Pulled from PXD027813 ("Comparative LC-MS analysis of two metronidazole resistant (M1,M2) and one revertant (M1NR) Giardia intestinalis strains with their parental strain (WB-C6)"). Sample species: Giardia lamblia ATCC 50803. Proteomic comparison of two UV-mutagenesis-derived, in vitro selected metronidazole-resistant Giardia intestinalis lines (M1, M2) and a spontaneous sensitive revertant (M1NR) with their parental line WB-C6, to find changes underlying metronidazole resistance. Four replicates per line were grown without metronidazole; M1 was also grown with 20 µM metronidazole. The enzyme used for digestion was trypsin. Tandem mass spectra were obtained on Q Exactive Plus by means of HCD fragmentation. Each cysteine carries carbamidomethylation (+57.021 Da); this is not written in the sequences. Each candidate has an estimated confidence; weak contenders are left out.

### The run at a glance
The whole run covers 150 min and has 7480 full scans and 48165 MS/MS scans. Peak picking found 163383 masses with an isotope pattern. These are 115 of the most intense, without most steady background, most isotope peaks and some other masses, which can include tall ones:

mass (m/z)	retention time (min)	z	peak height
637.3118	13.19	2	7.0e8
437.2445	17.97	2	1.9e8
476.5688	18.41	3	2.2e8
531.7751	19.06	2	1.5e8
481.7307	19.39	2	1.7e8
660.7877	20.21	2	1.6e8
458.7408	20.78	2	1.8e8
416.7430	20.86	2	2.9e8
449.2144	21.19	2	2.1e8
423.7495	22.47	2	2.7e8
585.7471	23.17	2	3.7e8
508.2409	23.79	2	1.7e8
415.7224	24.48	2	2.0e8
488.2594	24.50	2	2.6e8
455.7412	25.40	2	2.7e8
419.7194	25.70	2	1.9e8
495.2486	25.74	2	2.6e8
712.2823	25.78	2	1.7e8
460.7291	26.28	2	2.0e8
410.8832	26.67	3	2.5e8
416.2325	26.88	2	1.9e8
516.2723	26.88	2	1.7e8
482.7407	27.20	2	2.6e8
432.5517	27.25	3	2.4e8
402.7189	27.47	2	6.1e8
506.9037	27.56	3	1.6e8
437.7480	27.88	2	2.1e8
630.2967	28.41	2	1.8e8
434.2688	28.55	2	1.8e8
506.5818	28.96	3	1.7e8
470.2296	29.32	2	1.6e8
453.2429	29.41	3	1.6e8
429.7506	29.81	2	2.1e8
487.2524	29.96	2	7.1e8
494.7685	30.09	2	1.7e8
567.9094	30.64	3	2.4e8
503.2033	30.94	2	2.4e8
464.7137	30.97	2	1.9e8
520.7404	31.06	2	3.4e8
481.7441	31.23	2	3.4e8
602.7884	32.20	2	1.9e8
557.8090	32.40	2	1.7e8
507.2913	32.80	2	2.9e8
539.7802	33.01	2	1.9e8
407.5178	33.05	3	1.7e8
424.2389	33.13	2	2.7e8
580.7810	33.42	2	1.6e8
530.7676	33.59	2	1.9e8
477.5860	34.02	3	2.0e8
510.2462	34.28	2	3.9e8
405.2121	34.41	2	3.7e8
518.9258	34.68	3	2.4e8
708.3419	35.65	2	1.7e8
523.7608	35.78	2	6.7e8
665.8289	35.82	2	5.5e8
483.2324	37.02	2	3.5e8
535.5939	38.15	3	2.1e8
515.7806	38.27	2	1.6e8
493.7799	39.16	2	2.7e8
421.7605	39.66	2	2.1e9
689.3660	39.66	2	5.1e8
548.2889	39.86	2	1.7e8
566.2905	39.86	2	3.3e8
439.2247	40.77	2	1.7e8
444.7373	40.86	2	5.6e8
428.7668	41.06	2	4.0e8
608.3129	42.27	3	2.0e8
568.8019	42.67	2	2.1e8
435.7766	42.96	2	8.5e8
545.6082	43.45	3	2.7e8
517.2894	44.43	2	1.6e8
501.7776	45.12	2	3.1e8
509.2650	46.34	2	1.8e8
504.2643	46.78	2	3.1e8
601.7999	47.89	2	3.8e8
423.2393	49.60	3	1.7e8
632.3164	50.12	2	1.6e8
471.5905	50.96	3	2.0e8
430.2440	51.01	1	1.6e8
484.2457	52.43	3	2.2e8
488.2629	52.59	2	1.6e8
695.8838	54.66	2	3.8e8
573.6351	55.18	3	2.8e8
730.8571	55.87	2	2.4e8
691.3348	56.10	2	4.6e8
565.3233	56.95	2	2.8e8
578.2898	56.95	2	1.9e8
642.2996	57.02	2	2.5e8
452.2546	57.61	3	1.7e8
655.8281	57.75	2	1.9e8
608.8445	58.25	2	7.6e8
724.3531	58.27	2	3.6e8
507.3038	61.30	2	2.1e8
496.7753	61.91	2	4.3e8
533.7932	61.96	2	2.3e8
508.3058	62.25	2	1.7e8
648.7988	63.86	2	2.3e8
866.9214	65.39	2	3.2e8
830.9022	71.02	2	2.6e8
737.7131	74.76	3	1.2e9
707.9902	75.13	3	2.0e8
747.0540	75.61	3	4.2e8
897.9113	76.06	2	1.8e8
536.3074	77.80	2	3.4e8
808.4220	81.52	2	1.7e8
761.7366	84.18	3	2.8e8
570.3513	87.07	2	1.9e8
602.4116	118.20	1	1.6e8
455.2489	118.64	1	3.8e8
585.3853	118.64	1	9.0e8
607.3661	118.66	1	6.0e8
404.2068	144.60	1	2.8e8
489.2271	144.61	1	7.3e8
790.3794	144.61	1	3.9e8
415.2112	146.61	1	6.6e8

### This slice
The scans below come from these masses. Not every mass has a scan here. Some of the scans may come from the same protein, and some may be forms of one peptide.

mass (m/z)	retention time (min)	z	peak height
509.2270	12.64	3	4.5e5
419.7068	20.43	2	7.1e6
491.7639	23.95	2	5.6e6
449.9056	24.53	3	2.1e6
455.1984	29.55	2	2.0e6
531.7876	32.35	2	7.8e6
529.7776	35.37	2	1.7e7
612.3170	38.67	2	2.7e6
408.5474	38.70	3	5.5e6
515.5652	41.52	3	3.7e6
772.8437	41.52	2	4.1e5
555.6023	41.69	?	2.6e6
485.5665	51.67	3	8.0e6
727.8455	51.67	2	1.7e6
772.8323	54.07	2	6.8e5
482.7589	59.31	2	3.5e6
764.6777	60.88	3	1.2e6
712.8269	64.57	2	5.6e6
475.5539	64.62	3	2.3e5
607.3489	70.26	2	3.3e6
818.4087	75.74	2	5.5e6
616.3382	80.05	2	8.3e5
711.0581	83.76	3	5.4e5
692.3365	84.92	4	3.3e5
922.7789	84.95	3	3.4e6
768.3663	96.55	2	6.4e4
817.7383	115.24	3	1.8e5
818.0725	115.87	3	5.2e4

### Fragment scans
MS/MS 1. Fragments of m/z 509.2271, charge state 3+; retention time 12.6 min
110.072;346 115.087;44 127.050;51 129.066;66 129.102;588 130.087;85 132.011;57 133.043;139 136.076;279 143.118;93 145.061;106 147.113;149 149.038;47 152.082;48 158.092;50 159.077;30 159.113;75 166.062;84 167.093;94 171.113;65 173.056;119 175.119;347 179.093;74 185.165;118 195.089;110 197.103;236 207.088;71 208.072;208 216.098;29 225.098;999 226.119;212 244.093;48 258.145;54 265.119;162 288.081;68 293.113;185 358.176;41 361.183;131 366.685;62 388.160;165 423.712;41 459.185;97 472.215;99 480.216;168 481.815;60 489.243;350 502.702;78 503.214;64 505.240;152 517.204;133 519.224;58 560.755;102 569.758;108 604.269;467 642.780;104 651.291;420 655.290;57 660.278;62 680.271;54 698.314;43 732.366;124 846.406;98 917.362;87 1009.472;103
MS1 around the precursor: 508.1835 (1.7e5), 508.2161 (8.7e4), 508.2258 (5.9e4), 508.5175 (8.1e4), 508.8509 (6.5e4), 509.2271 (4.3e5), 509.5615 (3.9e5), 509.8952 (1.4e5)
Putative peptide: SHYEYNKDQADR
Estimated confidence: very high, 99%
Source protein: Uncharacterized protein (GL50803_0016648, A8BE31)
Explained peaks: 175.119 (y1), 361.183 (y3), 489.243 (y4), 604.269 (y5), 732.366 (y6), 366.685 (y6(2+)), 846.406 (y7), 423.712 (y7(2+)), 1009.472 (y8), 505.240 (y8(2+)), 569.758 (y9(2+)), 651.291 (y10(2+)), 480.216 (y11(3+)), 225.098 (b2), 388.160 (b3), 517.204 (b4), 680.271 (b5), 519.224 (b8(2+)), 158.092 (y1-NH3), 472.215 (y4-NH3), 358.176 (y6-NH3(2+)), 560.755 (y9-H2O(2+)), 642.780 (y10-NH3(2+)), 207.088 (b2-H2O), 197.103 (a2), 216.098 (internal-DQ-CO), 244.093 (internal-DQ), 265.119 (internal-YE-CO), 293.113 (internal-YE), 110.072 (imm(H)), 136.076 (imm(Y))

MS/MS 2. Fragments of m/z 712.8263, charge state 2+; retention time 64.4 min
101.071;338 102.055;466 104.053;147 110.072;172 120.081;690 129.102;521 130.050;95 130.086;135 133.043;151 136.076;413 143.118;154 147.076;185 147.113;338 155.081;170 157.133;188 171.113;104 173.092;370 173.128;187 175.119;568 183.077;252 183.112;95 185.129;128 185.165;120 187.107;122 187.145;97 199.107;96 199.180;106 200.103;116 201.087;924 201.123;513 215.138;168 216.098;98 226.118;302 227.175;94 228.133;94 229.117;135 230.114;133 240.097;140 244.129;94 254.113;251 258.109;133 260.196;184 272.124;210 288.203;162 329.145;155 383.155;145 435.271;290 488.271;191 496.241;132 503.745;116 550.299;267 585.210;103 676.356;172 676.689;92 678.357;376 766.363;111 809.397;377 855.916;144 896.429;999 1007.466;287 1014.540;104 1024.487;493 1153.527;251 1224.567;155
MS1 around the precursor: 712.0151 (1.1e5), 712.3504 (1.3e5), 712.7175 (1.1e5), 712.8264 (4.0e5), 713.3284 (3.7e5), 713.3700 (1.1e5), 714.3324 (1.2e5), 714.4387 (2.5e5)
Putative peptide: EAAEQSMQDFIR
Estimated confidence: very high, 99%
Source protein: Uncharacterized protein (GL50803_0016648, A8BE31)
Explained peaks: 175.119 (y1), 288.203 (y2), 435.271 (y3), 550.299 (y4), 678.357 (y5), 809.397 (y6), 896.429 (y7), 1024.487 (y8), 1153.527 (y9), 1224.567 (y10), 201.087 (b2), 272.124 (b3), 1007.466 (y8-NH3), 503.745 (y8-H2O(2+)), 183.077 (b2-H2O), 254.113 (b3-H2O), 383.155 (b4-H2O), 102.055 (a1), 173.092 (a2), 244.129 (a3), 216.098 (internal-QS), 230.114 (internal-EQ-CO), 240.097 (internal-EQ-H2O), 258.109 (internal-EQ), 329.145 (internal-AEQ), 101.071 (imm(Q)), 104.053 (imm(M)), 120.081 (imm(F))

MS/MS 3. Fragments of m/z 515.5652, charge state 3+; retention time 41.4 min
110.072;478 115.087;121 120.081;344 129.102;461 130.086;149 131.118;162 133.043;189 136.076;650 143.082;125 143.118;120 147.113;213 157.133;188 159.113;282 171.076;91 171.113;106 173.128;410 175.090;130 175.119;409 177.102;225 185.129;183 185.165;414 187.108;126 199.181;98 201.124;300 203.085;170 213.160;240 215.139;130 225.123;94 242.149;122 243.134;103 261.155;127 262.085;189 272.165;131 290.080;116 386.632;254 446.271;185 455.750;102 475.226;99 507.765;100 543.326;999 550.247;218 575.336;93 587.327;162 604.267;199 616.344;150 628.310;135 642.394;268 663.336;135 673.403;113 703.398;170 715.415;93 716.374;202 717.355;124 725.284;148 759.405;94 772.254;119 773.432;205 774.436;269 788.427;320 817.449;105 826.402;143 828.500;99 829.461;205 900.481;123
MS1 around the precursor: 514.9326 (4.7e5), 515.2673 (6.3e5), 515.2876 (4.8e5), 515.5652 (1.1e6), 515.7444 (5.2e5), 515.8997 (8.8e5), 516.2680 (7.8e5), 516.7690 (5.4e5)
Putative peptide: CETDEHMVPSAIR
Estimated confidence: very high, 99%
Source protein: Uncharacterized protein (GL50803_0016648, A8BE31)
Explained peaks: 175.119 (y1), 446.271 (y4), 543.326 (y5), 272.165 (y5(2+)), 642.394 (y6), 773.432 (y7), 455.750 (y8(2+)), 628.310 (y11(2+)), 290.080 (b2), 772.254 (b6), 386.632 (b6(2+)), 133.043 (a1), 262.085 (a2), 110.072 (imm(H))

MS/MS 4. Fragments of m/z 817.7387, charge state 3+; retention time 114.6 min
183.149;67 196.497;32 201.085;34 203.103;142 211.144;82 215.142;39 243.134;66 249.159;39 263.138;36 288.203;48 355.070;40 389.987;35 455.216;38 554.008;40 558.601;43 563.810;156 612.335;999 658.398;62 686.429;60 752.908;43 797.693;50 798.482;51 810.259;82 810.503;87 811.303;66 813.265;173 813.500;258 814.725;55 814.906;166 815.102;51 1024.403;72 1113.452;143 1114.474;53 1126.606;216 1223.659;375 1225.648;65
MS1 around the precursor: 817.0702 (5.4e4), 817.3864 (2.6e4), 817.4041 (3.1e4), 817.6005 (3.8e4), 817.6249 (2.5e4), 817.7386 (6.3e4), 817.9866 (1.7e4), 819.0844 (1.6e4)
Putative peptide: IPDYYDMGSALPPEDIEAILAR at M+2
Estimated confidence: low, 60%
Source protein: Uncharacterized protein (GL50803_0016648, A8BE31), if the peptide is right
Explained peaks: 1126.606 (y10), 563.810 (y10(2+)), 1223.659 (y11), 612.335 (y11(2+)), 211.144 (b2), 1113.452 (b10), 1024.403 (b9-H2O), 183.149 (a2), 201.085 (internal-EA), 243.134 (internal-IE), 455.216 (internal-PEDI)

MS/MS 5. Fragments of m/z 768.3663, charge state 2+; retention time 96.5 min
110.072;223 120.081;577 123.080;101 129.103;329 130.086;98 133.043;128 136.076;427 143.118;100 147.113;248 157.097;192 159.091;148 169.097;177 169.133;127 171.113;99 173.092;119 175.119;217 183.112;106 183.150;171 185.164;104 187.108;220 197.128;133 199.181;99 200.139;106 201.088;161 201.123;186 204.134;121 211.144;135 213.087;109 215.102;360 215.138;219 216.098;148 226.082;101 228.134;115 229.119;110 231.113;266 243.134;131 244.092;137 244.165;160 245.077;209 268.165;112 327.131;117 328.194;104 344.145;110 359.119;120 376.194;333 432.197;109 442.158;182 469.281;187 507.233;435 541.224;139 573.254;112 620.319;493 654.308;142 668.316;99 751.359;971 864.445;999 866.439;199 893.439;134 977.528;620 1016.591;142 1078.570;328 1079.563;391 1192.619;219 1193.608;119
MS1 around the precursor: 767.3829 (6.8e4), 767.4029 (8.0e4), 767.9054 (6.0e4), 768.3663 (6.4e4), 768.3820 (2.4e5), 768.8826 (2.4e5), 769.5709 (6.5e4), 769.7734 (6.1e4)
Putative peptide: VDENTLPM(+15.99)LMSNR
Estimated confidence: high, 85%
Next best: VDENTLP(+15.99)MLMSNR, very low, 10%
The peaks do not settle the modification site.
Source protein: a variant or close relative of Uncharacterized protein (GL50803_0016648, A8BE31)
Explained peaks, assuming the first: 175.119 (y1), 376.194 (y3), 507.233 (y4), 620.319 (y5), 215.102 (b2), 344.145 (b3), 541.224 (b5-H2O), 654.308 (b6-H2O), 751.359 (b7-H2O), 187.108 (a2), 359.119 (internal-DEN)

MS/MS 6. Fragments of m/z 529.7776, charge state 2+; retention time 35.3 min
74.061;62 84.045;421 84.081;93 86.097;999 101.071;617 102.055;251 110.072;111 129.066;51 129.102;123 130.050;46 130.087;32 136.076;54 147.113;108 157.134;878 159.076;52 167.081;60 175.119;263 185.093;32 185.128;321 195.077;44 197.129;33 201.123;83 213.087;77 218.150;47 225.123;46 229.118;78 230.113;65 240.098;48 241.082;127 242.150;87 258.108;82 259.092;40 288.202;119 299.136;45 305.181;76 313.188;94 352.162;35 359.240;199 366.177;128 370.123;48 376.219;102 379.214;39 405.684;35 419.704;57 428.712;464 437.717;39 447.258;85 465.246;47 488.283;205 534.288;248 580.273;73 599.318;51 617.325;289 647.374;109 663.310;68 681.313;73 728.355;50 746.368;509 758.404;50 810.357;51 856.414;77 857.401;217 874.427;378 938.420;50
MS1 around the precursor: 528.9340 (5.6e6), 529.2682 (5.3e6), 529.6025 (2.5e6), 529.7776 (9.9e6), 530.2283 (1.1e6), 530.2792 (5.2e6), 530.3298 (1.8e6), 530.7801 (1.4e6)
Putative peptide: ALQEEEALR
Estimated confidence: very high, 99%
Source protein: Uncharacterized protein (GL50803_0016648, A8BE31)
Explained peaks: 175.119 (y1), 288.202 (y2), 359.240 (y3), 488.283 (y4), 617.325 (y5), 746.368 (y6), 874.427 (y7), 437.717 (y7(2+)), 185.128 (b2), 313.188 (b3), 599.318 (y5-H2O), 728.355 (y6-H2O), 856.414 (y7-H2O), 857.401 (y7-NH3), 428.712 (y7-H2O(2+)), 157.134 (a2), 230.113 (internal-QE-CO), 240.098 (internal-QE-H2O), 241.082 (internal-EE-H2O), 242.150 (internal-LQ), 258.108 (internal-QE), 259.092 (internal-EE), 84.045 (imm(E-H2O)), 86.097 (imm(L/I)), 101.071 (imm(Q)), 102.055 (imm(E))

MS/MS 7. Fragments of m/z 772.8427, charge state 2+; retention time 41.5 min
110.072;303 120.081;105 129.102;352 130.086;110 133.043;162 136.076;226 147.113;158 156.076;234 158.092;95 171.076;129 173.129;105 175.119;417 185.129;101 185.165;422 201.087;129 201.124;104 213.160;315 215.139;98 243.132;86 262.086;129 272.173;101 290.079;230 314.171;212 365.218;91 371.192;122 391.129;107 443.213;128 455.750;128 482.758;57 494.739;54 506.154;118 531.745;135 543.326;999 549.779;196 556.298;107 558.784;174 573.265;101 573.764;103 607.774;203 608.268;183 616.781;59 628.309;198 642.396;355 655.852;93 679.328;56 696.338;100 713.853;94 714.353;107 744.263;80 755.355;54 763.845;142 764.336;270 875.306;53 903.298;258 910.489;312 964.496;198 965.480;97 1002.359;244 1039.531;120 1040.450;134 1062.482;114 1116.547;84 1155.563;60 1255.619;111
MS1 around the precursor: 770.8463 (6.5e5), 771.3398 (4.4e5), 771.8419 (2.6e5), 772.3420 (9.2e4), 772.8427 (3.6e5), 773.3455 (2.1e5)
Same neutral mass as scan 3, in a different charge state and at about the same time. Recurring here: scan 3's b2, y1, y5, y6, y8(2+) and y11(2+).
Putative peptide: CETDEHMVPSAIR
Estimated confidence: very high, 99%
Source protein: Uncharacterized protein (GL50803_0016648, A8BE31)
Explained peaks: 175.119 (y1), 543.326 (y5), 642.396 (y6), 910.489 (y8), 455.750 (y8(2+)), 1039.531 (y9), 1255.619 (y11), 628.309 (y11(2+)), 290.079 (b2), 391.129 (b3), 506.154 (b4), 903.298 (b7), 1002.359 (b8), 158.092 (y1-NH3), 133.043 (a1), 262.086 (a2), 875.306 (a7), 763.845 (parent-H2O(2+)), 764.336 (parent-NH3(2+)), 185.129 (internal-AI), 110.072 (imm(H))

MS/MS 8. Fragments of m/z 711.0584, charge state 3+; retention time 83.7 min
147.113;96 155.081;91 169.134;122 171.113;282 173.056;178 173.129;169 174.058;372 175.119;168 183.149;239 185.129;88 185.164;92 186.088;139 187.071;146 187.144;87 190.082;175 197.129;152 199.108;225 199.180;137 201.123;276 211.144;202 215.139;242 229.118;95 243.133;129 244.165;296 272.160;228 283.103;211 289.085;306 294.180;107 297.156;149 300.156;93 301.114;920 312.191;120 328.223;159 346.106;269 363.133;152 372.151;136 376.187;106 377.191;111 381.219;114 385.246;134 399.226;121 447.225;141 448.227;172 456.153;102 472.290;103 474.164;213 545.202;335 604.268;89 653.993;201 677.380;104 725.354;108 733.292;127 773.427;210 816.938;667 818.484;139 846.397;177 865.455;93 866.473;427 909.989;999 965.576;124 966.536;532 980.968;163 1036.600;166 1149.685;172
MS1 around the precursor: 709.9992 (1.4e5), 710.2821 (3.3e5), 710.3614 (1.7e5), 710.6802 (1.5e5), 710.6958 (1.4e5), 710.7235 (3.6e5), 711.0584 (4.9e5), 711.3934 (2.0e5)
Putative peptide: TPLSVSGTRPLGVTAEELFR at M+1
Estimated confidence: high, 90%
Source protein: Uncharacterized protein (GL50803_0016648, A8BE31)
Explained peaks: 175.119 (y1), 865.455 (y7), 773.427 (y14(2+)), 816.938 (y15(2+)), 866.473 (y16(2+)), 909.989 (y17(2+)), 966.536 (y18(2+)), 199.108 (b2), 312.191 (b3), 399.226 (b4), 294.180 (b3-H2O), 381.219 (b4-H2O), 171.113 (a2), 272.160 (internal-VTA)

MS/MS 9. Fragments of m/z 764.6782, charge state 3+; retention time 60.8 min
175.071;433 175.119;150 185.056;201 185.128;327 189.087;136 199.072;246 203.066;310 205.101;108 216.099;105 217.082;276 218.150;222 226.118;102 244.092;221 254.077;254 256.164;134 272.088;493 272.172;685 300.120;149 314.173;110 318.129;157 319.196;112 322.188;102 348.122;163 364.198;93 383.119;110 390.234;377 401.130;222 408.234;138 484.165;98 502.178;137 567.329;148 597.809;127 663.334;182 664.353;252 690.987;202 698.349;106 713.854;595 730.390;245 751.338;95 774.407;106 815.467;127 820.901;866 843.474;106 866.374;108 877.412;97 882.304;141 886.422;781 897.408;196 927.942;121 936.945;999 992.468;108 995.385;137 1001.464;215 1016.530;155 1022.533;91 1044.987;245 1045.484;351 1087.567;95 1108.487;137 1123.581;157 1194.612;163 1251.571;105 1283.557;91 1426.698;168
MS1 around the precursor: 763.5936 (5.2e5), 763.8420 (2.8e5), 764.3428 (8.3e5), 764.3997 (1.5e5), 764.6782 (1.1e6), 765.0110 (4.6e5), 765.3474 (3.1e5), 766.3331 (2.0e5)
Putative peptide: DSSETMDVTMATTRPYDATAK at M+1
Estimated confidence: very high, 99%
Source protein: Uncharacterized protein (GL50803_0016648, A8BE31)
Explained peaks: 218.150 (y2), 319.196 (y3), 390.234 (y4), 1022.533 (y9), 1123.581 (y10), 1194.612 (y11), 597.809 (y11(2+)), 663.334 (y12(2+)), 1426.698 (y13), 713.854 (y13(2+)), 820.901 (y15(2+)), 886.422 (y16(2+)), 936.945 (y17(2+)), 1001.464 (y18(2+)), 1044.987 (y19(2+)), 203.066 (b2), 877.412 (y16-H2O(2+)), 927.942 (y17-H2O(2+)), 992.468 (y18-H2O(2+)), 185.056 (b2-H2O), 272.088 (b3-H2O), 401.130 (b4-H2O), 502.178 (b5-H2O), 175.071 (a2), 189.087 (internal-SE-CO), 199.072 (internal-SE-H2O), 217.082 (internal-SE), 300.120 (internal-SET-H2O), 318.129 (internal-SET), 348.122 (internal-TMD), 1045.484 (y19(2+) 13C)

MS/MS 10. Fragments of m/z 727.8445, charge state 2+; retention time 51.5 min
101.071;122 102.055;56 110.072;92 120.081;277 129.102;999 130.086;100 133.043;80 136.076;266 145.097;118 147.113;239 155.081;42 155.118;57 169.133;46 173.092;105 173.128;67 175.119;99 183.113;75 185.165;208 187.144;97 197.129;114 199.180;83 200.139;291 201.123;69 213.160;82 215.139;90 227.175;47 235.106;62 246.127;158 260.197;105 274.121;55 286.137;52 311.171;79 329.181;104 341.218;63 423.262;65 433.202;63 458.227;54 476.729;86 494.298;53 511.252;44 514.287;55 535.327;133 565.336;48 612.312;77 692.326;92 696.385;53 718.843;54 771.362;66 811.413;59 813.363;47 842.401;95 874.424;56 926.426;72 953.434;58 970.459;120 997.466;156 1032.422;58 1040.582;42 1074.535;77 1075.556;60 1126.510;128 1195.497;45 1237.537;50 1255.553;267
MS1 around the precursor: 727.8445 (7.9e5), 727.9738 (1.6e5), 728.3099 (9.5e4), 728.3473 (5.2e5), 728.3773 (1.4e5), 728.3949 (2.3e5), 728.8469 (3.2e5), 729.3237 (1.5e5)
Putative peptide: AKEEADDMAAYLK
Estimated confidence: very high, 99%
Source protein: Uncharacterized protein (GL50803_0016648, A8BE31)
Explained peaks: 147.113 (y1), 260.197 (y2), 423.262 (y3), 494.298 (y4), 565.336 (y5), 696.385 (y6), 811.413 (y7), 926.426 (y8), 997.466 (y9), 1126.510 (y10), 1255.553 (y11), 692.326 (y12(2+)), 200.139 (b2), 329.181 (b3), 458.227 (b4), 1032.422 (b10), 1195.497 (b11), 129.102 (y1-H2O), 130.086 (y1-NH3), 1237.537 (y11-H2O), 183.113 (b2-NH3), 311.171 (b3-H2O), 511.252 (b5-H2O), 718.843 (parent-H2O(2+)), 274.121 (internal-MAA), 102.055 (imm(E)), 136.076 (imm(Y))

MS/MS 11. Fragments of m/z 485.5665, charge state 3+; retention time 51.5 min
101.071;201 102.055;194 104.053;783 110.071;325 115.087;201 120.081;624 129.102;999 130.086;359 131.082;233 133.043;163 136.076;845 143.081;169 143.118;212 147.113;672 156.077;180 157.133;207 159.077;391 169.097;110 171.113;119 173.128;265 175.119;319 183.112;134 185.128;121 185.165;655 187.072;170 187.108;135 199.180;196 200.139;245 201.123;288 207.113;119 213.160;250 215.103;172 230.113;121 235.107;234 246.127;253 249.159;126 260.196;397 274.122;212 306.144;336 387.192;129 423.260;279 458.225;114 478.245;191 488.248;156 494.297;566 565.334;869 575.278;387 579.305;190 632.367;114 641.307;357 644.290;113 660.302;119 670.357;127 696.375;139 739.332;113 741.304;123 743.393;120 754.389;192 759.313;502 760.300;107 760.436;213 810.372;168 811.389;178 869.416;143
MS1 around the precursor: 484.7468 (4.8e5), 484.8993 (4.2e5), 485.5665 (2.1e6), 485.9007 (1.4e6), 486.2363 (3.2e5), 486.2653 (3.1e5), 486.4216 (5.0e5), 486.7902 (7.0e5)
The same neutral mass as scan 10, in a different charge state and at about the same time. The peaks in common include that scan's b2, b4, y1, y2, y3, y4, y5 and y6.
Putative peptide: AKEEADDMAAYLK
Estimated confidence: very high, 99%
Source protein: Uncharacterized protein (GL50803_0016648, A8BE31)
Explained peaks: 147.113 (y1), 260.196 (y2), 423.260 (y3), 494.297 (y4), 565.334 (y5), 696.375 (y6), 200.139 (b2), 458.225 (b4), 644.290 (b6), 759.313 (b7), 129.102 (y1-H2O), 130.086 (y1-NH3), 183.112 (b2-NH3), 741.304 (b7-H2O), 274.122 (internal-MAA), 306.144 (internal-AAY), 102.055 (imm(E)), 104.053 (imm(M)), 136.076 (imm(Y))

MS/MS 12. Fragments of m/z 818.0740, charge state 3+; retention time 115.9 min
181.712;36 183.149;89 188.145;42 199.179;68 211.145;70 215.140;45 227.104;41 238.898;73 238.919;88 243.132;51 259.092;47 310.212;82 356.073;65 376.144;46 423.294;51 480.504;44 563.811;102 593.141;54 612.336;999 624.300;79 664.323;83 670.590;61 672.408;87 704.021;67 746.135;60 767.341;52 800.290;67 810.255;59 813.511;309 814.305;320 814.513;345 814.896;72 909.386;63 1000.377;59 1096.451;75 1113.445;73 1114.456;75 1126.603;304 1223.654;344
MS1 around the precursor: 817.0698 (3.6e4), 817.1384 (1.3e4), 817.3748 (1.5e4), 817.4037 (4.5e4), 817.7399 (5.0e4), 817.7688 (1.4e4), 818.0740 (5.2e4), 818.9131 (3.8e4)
Putative peptide: IPDYYDMGSALPPEDIEAILAR at M+3
Estimated confidence: low, 60%
Source protein: Uncharacterized protein (GL50803_0016648, A8BE31), if the peptide is right
Explained peaks: 672.408 (y6), 1126.603 (y10), 563.811 (y10(2+)), 1223.654 (y11), 612.336 (y11(2+)), 211.145 (b2), 1113.445 (b10), 183.149 (a2), 227.104 (internal-PE), 1114.456 (b10 13C)

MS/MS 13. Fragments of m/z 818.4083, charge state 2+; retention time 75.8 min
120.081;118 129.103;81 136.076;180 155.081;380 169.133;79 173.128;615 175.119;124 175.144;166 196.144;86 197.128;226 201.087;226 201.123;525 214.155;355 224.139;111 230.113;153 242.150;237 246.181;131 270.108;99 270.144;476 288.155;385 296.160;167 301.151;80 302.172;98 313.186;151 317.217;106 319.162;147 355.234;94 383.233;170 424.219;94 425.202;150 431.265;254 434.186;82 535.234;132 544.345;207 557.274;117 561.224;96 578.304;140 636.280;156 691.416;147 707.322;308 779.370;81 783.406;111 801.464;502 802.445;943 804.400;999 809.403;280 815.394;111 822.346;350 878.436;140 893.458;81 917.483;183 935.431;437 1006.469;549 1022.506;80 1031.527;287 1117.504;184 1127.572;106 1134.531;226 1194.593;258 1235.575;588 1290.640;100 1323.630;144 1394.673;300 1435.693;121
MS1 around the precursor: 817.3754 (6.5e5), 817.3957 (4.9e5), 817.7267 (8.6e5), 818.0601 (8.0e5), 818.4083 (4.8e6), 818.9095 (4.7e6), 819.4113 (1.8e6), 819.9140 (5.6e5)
Putative peptide: QLAEYNLPEFANAR
Estimated confidence: very high, 99%
Source protein: Uncharacterized protein (GL50803_0016648, A8BE31)
Explained peaks: 175.119 (y1), 578.304 (y5), 804.400 (y7), 917.483 (y8), 1031.527 (y9), 1194.593 (y10), 1323.630 (y11), 1394.673 (y12), 242.150 (b2), 313.186 (b3), 224.139 (b2-H2O), 296.160 (b3-NH3), 424.219 (b4-H2O), 425.202 (b4-NH3), 815.394 (b7-NH3), 214.155 (a2), 809.403 (parent-H2O(2+)), 120.081 (imm(F)), 136.076 (imm(Y))

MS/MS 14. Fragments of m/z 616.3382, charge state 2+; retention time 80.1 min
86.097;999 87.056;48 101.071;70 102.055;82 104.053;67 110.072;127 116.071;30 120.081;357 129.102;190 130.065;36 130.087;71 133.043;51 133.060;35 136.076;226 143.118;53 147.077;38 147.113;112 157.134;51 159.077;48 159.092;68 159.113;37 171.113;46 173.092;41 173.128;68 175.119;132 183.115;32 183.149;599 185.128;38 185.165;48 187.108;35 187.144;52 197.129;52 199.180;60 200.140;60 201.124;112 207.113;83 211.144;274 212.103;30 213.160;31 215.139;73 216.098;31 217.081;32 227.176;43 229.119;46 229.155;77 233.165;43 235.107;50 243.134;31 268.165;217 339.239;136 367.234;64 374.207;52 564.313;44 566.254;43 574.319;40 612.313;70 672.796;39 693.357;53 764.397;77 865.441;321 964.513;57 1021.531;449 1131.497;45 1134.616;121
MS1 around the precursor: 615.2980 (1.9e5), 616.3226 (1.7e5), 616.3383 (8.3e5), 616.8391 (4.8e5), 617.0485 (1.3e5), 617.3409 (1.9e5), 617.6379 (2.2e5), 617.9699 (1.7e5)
Putative peptide: PLGVTAEELFR
Estimated confidence: very high, 99%
Source protein: Uncharacterized protein (GL50803_0016648, A8BE31)
Explained peaks: 175.119 (y1), 564.313 (y4), 693.357 (y5), 764.397 (y6), 865.441 (y7), 964.513 (y8), 1021.531 (y9), 1134.616 (y10), 211.144 (b2), 268.165 (b3), 367.234 (b4), 183.149 (a2), 339.239 (a4), 143.118 (internal-LG-CO), 171.113 (internal-LG), 173.092 (internal-TA), 173.128 (internal-VT-CO), 183.115 (internal-VT-H2O), 201.124 (internal-VT), 215.139 (internal-EL-CO), 243.134 (internal-EL), 86.097 (imm(L/I)), 102.055 (imm(E)), 120.081 (imm(F))

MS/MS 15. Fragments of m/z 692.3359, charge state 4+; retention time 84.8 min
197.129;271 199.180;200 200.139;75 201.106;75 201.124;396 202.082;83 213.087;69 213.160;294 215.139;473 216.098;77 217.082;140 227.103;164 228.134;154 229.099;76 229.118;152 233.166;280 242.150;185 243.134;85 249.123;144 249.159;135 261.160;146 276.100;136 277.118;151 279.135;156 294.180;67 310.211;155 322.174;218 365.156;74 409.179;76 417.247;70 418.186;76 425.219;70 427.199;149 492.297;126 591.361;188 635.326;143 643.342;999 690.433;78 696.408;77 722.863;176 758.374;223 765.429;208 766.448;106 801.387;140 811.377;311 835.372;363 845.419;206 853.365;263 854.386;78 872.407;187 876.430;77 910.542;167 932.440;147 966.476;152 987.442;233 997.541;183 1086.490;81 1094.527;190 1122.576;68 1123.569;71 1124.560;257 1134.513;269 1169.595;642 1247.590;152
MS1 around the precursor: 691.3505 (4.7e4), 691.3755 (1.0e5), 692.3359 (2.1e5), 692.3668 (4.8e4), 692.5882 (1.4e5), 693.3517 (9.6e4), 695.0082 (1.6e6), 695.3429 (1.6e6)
Putative peptide: AGHNLSEGSIQPMPVLFDNDPELER at M+1
Estimated confidence: high, 90%
Source protein: Uncharacterized protein (GL50803_0016648, A8BE31)
Explained peaks: 417.247 (y3), 643.342 (y5), 322.174 (y5(2+)), 758.374 (y6), 872.407 (y7), 987.442 (y8), 1134.513 (y9), 1247.590 (y10), 853.365 (b9), 427.199 (b9(2+)), 966.476 (b10), 1094.527 (b11), 854.386 (y7-H2O), 835.372 (b9-H2O), 418.186 (b9-H2O(2+)), 310.211 (internal-PVL)

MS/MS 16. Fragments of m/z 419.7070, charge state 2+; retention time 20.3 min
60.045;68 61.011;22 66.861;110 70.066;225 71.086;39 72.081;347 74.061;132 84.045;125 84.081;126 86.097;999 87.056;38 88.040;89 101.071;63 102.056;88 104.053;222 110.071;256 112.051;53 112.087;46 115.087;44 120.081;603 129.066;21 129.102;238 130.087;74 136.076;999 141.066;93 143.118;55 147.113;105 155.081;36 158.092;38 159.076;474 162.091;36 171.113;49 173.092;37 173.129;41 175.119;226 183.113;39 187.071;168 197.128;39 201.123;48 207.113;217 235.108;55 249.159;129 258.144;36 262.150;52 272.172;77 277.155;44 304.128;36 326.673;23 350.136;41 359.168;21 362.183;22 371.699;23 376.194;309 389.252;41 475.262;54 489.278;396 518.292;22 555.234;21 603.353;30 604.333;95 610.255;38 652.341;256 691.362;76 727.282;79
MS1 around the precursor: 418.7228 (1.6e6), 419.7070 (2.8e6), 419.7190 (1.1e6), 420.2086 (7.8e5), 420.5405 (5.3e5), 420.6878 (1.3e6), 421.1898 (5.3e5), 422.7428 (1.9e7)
Putative peptide: DAYINSR
Estimated confidence: very high, 98%
Source protein: Uncharacterized protein (GL50803_0016648, A8BE31)
Explained peaks: 175.119 (y1), 262.150 (y2), 376.194 (y3), 489.278 (y4), 652.341 (y5), 326.673 (y5(2+)), 187.071 (b2), 350.136 (b3), 158.092 (y1-NH3), 359.168 (y3-NH3), 88.040 (a1), 159.076 (a2), 207.113 (internal-AY-CO), 235.108 (internal-AY), 249.159 (internal-YI-CO), 277.155 (internal-YI), 60.045 (imm(S)), 86.097 (imm(L/I)), 87.056 (imm(N)), 112.087 (imm(R-NH3)), 136.076 (imm(Y))

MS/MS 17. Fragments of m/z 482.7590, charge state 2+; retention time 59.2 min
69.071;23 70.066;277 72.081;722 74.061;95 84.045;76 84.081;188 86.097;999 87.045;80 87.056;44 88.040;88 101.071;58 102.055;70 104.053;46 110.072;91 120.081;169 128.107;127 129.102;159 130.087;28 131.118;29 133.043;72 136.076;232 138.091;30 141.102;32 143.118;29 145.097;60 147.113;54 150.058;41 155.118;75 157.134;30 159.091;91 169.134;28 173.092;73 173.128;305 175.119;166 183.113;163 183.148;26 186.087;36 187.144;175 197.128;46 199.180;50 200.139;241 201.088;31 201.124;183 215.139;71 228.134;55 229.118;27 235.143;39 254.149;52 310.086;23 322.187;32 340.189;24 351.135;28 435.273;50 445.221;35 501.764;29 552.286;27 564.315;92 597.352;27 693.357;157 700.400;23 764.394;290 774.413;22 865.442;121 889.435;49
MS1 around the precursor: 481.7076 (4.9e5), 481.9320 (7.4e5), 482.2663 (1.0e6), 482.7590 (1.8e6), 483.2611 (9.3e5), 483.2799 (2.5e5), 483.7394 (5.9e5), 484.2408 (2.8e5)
Compared with scan 14, the neutral mass is about 267.16 Da lighter. Shared peaks include scan 14's y1, y4, y5, y6 and y7.
Putative peptide: VTAEELFR
Estimated confidence: very high, 99%
Source protein: Uncharacterized protein (GL50803_0016648, A8BE31)
Explained peaks: 175.119 (y1), 322.187 (y2), 435.273 (y3), 564.315 (y4), 693.357 (y5), 764.394 (y6), 865.442 (y7), 201.124 (b2), 183.113 (b2-H2O), 254.149 (b3-H2O), 173.128 (a2), 145.097 (internal-TA-CO), 173.092 (internal-TA), 201.088 (internal-AE), 72.081 (imm(V)), 74.061 (imm(T)), 84.045 (imm(E-H2O)), 86.097 (imm(L/I)), 102.055 (imm(E)), 120.081 (imm(F))

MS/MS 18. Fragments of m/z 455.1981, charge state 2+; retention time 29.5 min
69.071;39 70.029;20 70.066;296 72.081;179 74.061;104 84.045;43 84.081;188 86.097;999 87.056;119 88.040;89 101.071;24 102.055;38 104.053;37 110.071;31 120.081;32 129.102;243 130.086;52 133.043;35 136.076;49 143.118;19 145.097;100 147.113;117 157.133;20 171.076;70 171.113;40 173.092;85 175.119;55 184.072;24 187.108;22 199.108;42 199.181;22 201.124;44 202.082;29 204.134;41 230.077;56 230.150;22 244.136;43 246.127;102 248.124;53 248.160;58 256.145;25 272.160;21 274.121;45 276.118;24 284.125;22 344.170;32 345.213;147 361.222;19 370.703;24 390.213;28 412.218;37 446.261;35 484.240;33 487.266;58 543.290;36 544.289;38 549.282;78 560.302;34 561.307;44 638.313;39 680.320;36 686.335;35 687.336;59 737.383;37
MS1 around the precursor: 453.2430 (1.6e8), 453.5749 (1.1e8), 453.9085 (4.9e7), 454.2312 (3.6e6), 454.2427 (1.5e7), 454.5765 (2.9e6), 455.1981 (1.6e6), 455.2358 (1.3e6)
Putative peptide: NDMGMSVR
Estimated confidence: low, 50%
Source protein: Uncharacterized protein (GL50803_0016648, A8BE31), if the peptide is right
Explained peaks: 175.119 (y1), 361.222 (y3), 549.282 (y5), 680.320 (y6), 230.077 (b2), 87.056 (a1), 202.082 (a2), 72.081 (imm(V)), 88.040 (imm(D)), 104.053 (imm(M))

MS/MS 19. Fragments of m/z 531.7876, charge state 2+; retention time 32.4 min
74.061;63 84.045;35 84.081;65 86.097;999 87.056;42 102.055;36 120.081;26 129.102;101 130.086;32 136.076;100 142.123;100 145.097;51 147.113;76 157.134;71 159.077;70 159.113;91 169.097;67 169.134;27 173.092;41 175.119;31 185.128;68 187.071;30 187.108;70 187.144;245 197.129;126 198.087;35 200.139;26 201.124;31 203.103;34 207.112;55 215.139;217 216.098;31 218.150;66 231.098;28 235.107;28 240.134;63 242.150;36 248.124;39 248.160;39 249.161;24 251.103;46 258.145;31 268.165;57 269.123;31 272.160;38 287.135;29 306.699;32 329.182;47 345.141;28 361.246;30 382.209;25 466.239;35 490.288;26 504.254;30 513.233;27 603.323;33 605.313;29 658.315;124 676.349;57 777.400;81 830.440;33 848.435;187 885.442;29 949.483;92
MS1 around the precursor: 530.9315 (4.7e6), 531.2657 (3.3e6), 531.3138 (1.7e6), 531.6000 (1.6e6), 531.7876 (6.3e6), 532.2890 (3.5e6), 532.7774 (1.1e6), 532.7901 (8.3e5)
Putative peptide: ITATADEITK
Estimated confidence: very high, 99%
Source protein: Uncharacterized protein (GL50803_0016648, A8BE31)
Explained peaks: 147.113 (y1), 248.160 (y2), 361.246 (y3), 490.288 (y4), 605.313 (y5), 676.349 (y6), 777.400 (y7), 848.435 (y8), 949.483 (y9), 215.139 (b2), 129.102 (y1-H2O), 130.086 (y1-NH3), 466.239 (y9-H2O(2+)), 197.129 (b2-H2O), 268.165 (b3-H2O), 187.144 (a2), 145.097 (internal-TA-CO), 159.077 (internal-AD-CO), 173.092 (internal-TA), 187.071 (internal-AD), 74.061 (imm(T)), 84.045 (imm(E-H2O)), 84.081 (imm(K-NH3)), 86.097 (imm(L/I)), 102.055 (imm(E))

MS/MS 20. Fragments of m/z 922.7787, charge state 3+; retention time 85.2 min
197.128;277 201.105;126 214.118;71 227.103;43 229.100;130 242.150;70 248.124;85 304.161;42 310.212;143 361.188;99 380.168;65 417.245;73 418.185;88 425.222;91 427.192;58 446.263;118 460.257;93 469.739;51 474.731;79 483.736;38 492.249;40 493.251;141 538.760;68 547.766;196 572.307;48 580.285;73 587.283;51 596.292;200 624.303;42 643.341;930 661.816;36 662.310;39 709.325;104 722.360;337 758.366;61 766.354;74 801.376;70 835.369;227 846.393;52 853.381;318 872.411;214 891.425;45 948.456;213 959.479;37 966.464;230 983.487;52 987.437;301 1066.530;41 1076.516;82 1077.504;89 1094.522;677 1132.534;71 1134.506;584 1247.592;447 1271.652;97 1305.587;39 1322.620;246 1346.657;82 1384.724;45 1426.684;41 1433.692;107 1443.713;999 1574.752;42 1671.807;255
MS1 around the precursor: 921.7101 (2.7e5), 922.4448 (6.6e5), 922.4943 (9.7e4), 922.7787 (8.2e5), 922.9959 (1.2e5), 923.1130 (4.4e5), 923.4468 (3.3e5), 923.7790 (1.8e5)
Putative peptide: AGHNLSEGSIQPMPVLFDNDPELER at M+1
Estimated confidence: very high, 99%
Source protein: Uncharacterized protein (GL50803_0016648, A8BE31)
Explained peaks: 304.161 (y2), 417.245 (y3), 643.341 (y5), 758.366 (y6), 872.411 (y7), 987.437 (y8), 1134.506 (y9), 1247.592 (y10), 624.303 (y10(2+)), 1346.657 (y11), 1443.713 (y12), 722.360 (y12(2+)), 1574.752 (y13), 1671.807 (y14), 380.168 (b4), 493.251 (b5), 580.285 (b6), 709.325 (b7), 766.354 (b8), 853.381 (b9), 427.192 (b9(2+)), 966.464 (b10), 483.736 (b10(2+)), 1094.522 (b11), 547.766 (b11(2+)), 596.292 (b12(2+)), 1322.620 (b13), 661.816 (b13(2+)), 1426.684 (y12-NH3), 891.425 (y15-H2O(2+)), 835.369 (b9-H2O), 418.185 (b9-H2O(2+)), 948.456 (b10-H2O), 474.731 (b10-H2O(2+)), 1076.516 (b11-H2O), 1077.504 (b11-NH3), 538.760 (b11-H2O(2+)), 587.283 (b12-H2O(2+)), 1305.587 (b13-NH3), 1066.530 (a11), 197.128 (internal-PV), 201.105 (internal-PM-CO), 227.103 (internal-PE), 229.100 (internal-PM), 242.150 (internal-IQ), 310.212 (internal-PVL), 425.222 (internal-PMPV), 572.307 (internal-PVLFD)

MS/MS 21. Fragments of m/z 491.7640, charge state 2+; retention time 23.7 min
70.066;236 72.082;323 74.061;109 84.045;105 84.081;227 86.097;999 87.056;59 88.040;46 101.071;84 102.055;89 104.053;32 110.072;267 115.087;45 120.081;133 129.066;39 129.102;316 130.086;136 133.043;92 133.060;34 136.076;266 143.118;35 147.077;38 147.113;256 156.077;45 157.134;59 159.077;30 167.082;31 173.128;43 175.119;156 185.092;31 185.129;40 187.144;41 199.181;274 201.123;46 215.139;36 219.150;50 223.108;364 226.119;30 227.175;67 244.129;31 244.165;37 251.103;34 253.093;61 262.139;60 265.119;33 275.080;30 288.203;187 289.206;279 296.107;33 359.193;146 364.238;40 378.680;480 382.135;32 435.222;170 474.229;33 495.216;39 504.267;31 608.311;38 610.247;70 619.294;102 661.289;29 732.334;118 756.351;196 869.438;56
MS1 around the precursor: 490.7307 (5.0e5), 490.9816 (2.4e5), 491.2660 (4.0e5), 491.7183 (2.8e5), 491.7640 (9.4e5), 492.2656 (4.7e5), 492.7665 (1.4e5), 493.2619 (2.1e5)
Putative peptide: ILHDELDK
Estimated confidence: moderate, 65%
Next best: LLHDELDK, very low, 35%
Leucine and isoleucine cannot be told apart here.
Source protein: Uncharacterized protein (GL50803_0016648, A8BE31)
Explained peaks, assuming the first: 147.113 (y1), 262.139 (y2), 504.267 (y4), 619.294 (y5), 756.351 (y6), 378.680 (y6(2+)), 869.438 (y7), 435.222 (y7(2+)), 227.175 (b2), 364.238 (b3), 129.102 (y1-H2O), 130.086 (y1-NH3), 244.129 (y2-H2O), 199.181 (a2), 253.093 (internal-HD), 382.135 (internal-HDE), 495.216 (internal-LHDE), 84.045 (imm(E-H2O)), 84.081 (imm(K-NH3)), 86.097 (imm(L/I)), 88.040 (imm(D)), 102.055 (imm(E)), 110.072 (imm(H))

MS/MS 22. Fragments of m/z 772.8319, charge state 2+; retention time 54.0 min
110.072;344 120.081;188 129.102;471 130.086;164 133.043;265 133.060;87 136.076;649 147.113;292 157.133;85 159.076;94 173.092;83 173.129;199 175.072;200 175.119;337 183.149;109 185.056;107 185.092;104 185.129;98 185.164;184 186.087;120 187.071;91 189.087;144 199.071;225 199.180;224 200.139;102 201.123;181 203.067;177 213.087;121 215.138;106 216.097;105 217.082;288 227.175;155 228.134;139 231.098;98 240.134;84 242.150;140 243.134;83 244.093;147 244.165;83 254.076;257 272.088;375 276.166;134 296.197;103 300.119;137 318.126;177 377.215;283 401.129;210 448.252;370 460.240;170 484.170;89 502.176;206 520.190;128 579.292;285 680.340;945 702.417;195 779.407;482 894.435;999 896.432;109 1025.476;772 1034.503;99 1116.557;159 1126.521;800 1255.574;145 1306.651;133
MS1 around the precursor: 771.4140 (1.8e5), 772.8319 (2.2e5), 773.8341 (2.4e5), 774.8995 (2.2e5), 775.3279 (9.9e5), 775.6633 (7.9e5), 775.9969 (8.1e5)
Putative peptide: DSSETMDVTMATTR
Estimated confidence: very high, 99%
Source protein: Uncharacterized protein (GL50803_0016648, A8BE31)
Explained peaks: 175.119 (y1), 276.166 (y2), 377.215 (y3), 448.252 (y4), 579.292 (y5), 680.340 (y6), 779.407 (y7), 894.435 (y8), 1025.476 (y9), 1126.521 (y10), 1255.574 (y11), 203.067 (b2), 520.190 (b5), 185.056 (b2-H2O), 272.088 (b3-H2O), 401.129 (b4-H2O), 502.176 (b5-H2O), 175.072 (a2), 173.092 (internal-AT), 173.129 (internal-VT-CO), 189.087 (internal-SE-CO), 199.071 (internal-SE-H2O), 201.123 (internal-VT), 213.087 (internal-ET-H2O), 217.082 (internal-SE), 231.098 (internal-ET)

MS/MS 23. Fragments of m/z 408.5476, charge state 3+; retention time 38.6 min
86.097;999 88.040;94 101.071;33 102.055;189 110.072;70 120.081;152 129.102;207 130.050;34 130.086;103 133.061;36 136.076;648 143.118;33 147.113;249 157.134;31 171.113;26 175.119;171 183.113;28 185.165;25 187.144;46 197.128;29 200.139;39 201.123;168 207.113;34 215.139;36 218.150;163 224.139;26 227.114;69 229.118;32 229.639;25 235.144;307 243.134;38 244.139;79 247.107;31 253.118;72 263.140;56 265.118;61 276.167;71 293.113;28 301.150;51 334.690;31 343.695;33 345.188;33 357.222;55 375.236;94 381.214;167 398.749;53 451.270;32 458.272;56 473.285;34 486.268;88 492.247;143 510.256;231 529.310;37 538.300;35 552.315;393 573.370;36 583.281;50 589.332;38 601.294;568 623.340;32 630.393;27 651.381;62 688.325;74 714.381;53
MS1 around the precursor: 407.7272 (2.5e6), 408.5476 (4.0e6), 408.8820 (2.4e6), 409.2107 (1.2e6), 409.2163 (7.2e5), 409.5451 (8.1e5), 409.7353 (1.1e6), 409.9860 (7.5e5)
Putative peptide: SRLEDIEYAK
Estimated confidence: very high, 99%
Source protein: Uncharacterized protein (GL50803_0016648, A8BE31)
Explained peaks: 147.113 (y1), 218.150 (y2), 381.214 (y3), 510.256 (y4), 623.340 (y5), 244.139 (b2), 357.222 (b3), 486.268 (b4), 601.294 (b5), 301.150 (b5(2+)), 714.381 (b6), 129.102 (y1-H2O), 130.086 (y1-NH3), 200.139 (y2-H2O), 201.123 (y2-NH3), 492.247 (y4-H2O), 227.114 (b2-NH3), 583.281 (b5-H2O), 458.272 (a4), 215.139 (internal-LE-CO), 229.118 (internal-DI), 243.134 (internal-LE), 265.118 (internal-EY-CO), 293.113 (internal-EY), 86.097 (imm(L/I)), 88.040 (imm(D)), 102.055 (imm(E)), 136.076 (imm(Y))

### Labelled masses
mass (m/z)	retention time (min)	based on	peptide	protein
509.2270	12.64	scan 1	SHYEYNKDQADR	Uncharacterized protein (A8BE31)
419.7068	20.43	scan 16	DAYINSR	Uncharacterized protein (A8BE31)
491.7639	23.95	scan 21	ILHDELDK (I or L uncertain)	Uncharacterized protein (A8BE31)
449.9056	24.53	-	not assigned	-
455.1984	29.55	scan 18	NDMGMSVR (uncertain)	Uncharacterized protein (A8BE31), if the peptide is right
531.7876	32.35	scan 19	ITATADEITK	Uncharacterized protein (A8BE31)
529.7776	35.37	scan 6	ALQEEEALR	Uncharacterized protein (A8BE31)
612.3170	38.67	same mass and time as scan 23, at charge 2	SRLEDIEYAK	Uncharacterized protein (A8BE31)
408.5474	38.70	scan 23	SRLEDIEYAK	Uncharacterized protein (A8BE31)
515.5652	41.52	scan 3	CETDEHMVPSAIR	Uncharacterized protein (A8BE31)
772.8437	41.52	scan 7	CETDEHMVPSAIR	Uncharacterized protein (A8BE31)
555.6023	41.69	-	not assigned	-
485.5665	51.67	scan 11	AKEEADDMAAYLK	Uncharacterized protein (A8BE31)
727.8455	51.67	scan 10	AKEEADDMAAYLK	Uncharacterized protein (A8BE31)
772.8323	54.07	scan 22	DSSETMDVTMATTR	Uncharacterized protein (A8BE31)
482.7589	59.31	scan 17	VTAEELFR	Uncharacterized protein (A8BE31)
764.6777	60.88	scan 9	DSSETMDVTMATTRPYDATAK at M+1	Uncharacterized protein (A8BE31)
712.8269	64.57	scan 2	EAAEQSMQDFIR	Uncharacterized protein (A8BE31)
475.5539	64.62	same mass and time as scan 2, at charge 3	EAAEQSMQDFIR	Uncharacterized protein (A8BE31)
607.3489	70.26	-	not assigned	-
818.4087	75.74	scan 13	QLAEYNLPEFANAR	Uncharacterized protein (A8BE31)
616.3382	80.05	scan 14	PLGVTAEELFR	Uncharacterized protein (A8BE31)
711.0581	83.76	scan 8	TPLSVSGTRPLGVTAEELFR at M+1	Uncharacterized protein (A8BE31)
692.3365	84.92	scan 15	AGHNLSEGSIQPMPVLFDNDPELER at M+1	Uncharacterized protein (A8BE31)
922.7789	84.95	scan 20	AGHNLSEGSIQPMPVLFDNDPELER at M+1	Uncharacterized protein (A8BE31)
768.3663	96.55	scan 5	VDENTLPM(+15.99)LMSNR (site uncertain)	a variant or close relative of Uncharacterized protein (A8BE31)
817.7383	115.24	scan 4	IPDYYDMGSALPPEDIEAILAR at M+2 (uncertain)	Uncharacterized protein (A8BE31), if the peptide is right
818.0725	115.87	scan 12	IPDYYDMGSALPPEDIEAILAR at M+3 (uncertain)	Uncharacterized protein (A8BE31), if the peptide is right

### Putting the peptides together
- Scans 1, 2, 3, 5, 6, 7, 8, 9, 10, 11, 13, 14, 15, 16, 17, 19, 20, 21, 22 and 23: 17 peptides of Uncharacterized protein (GL50803_0016648, A8BE31) or of its close relatives. Scans 4, 12 and 18 may belong here too.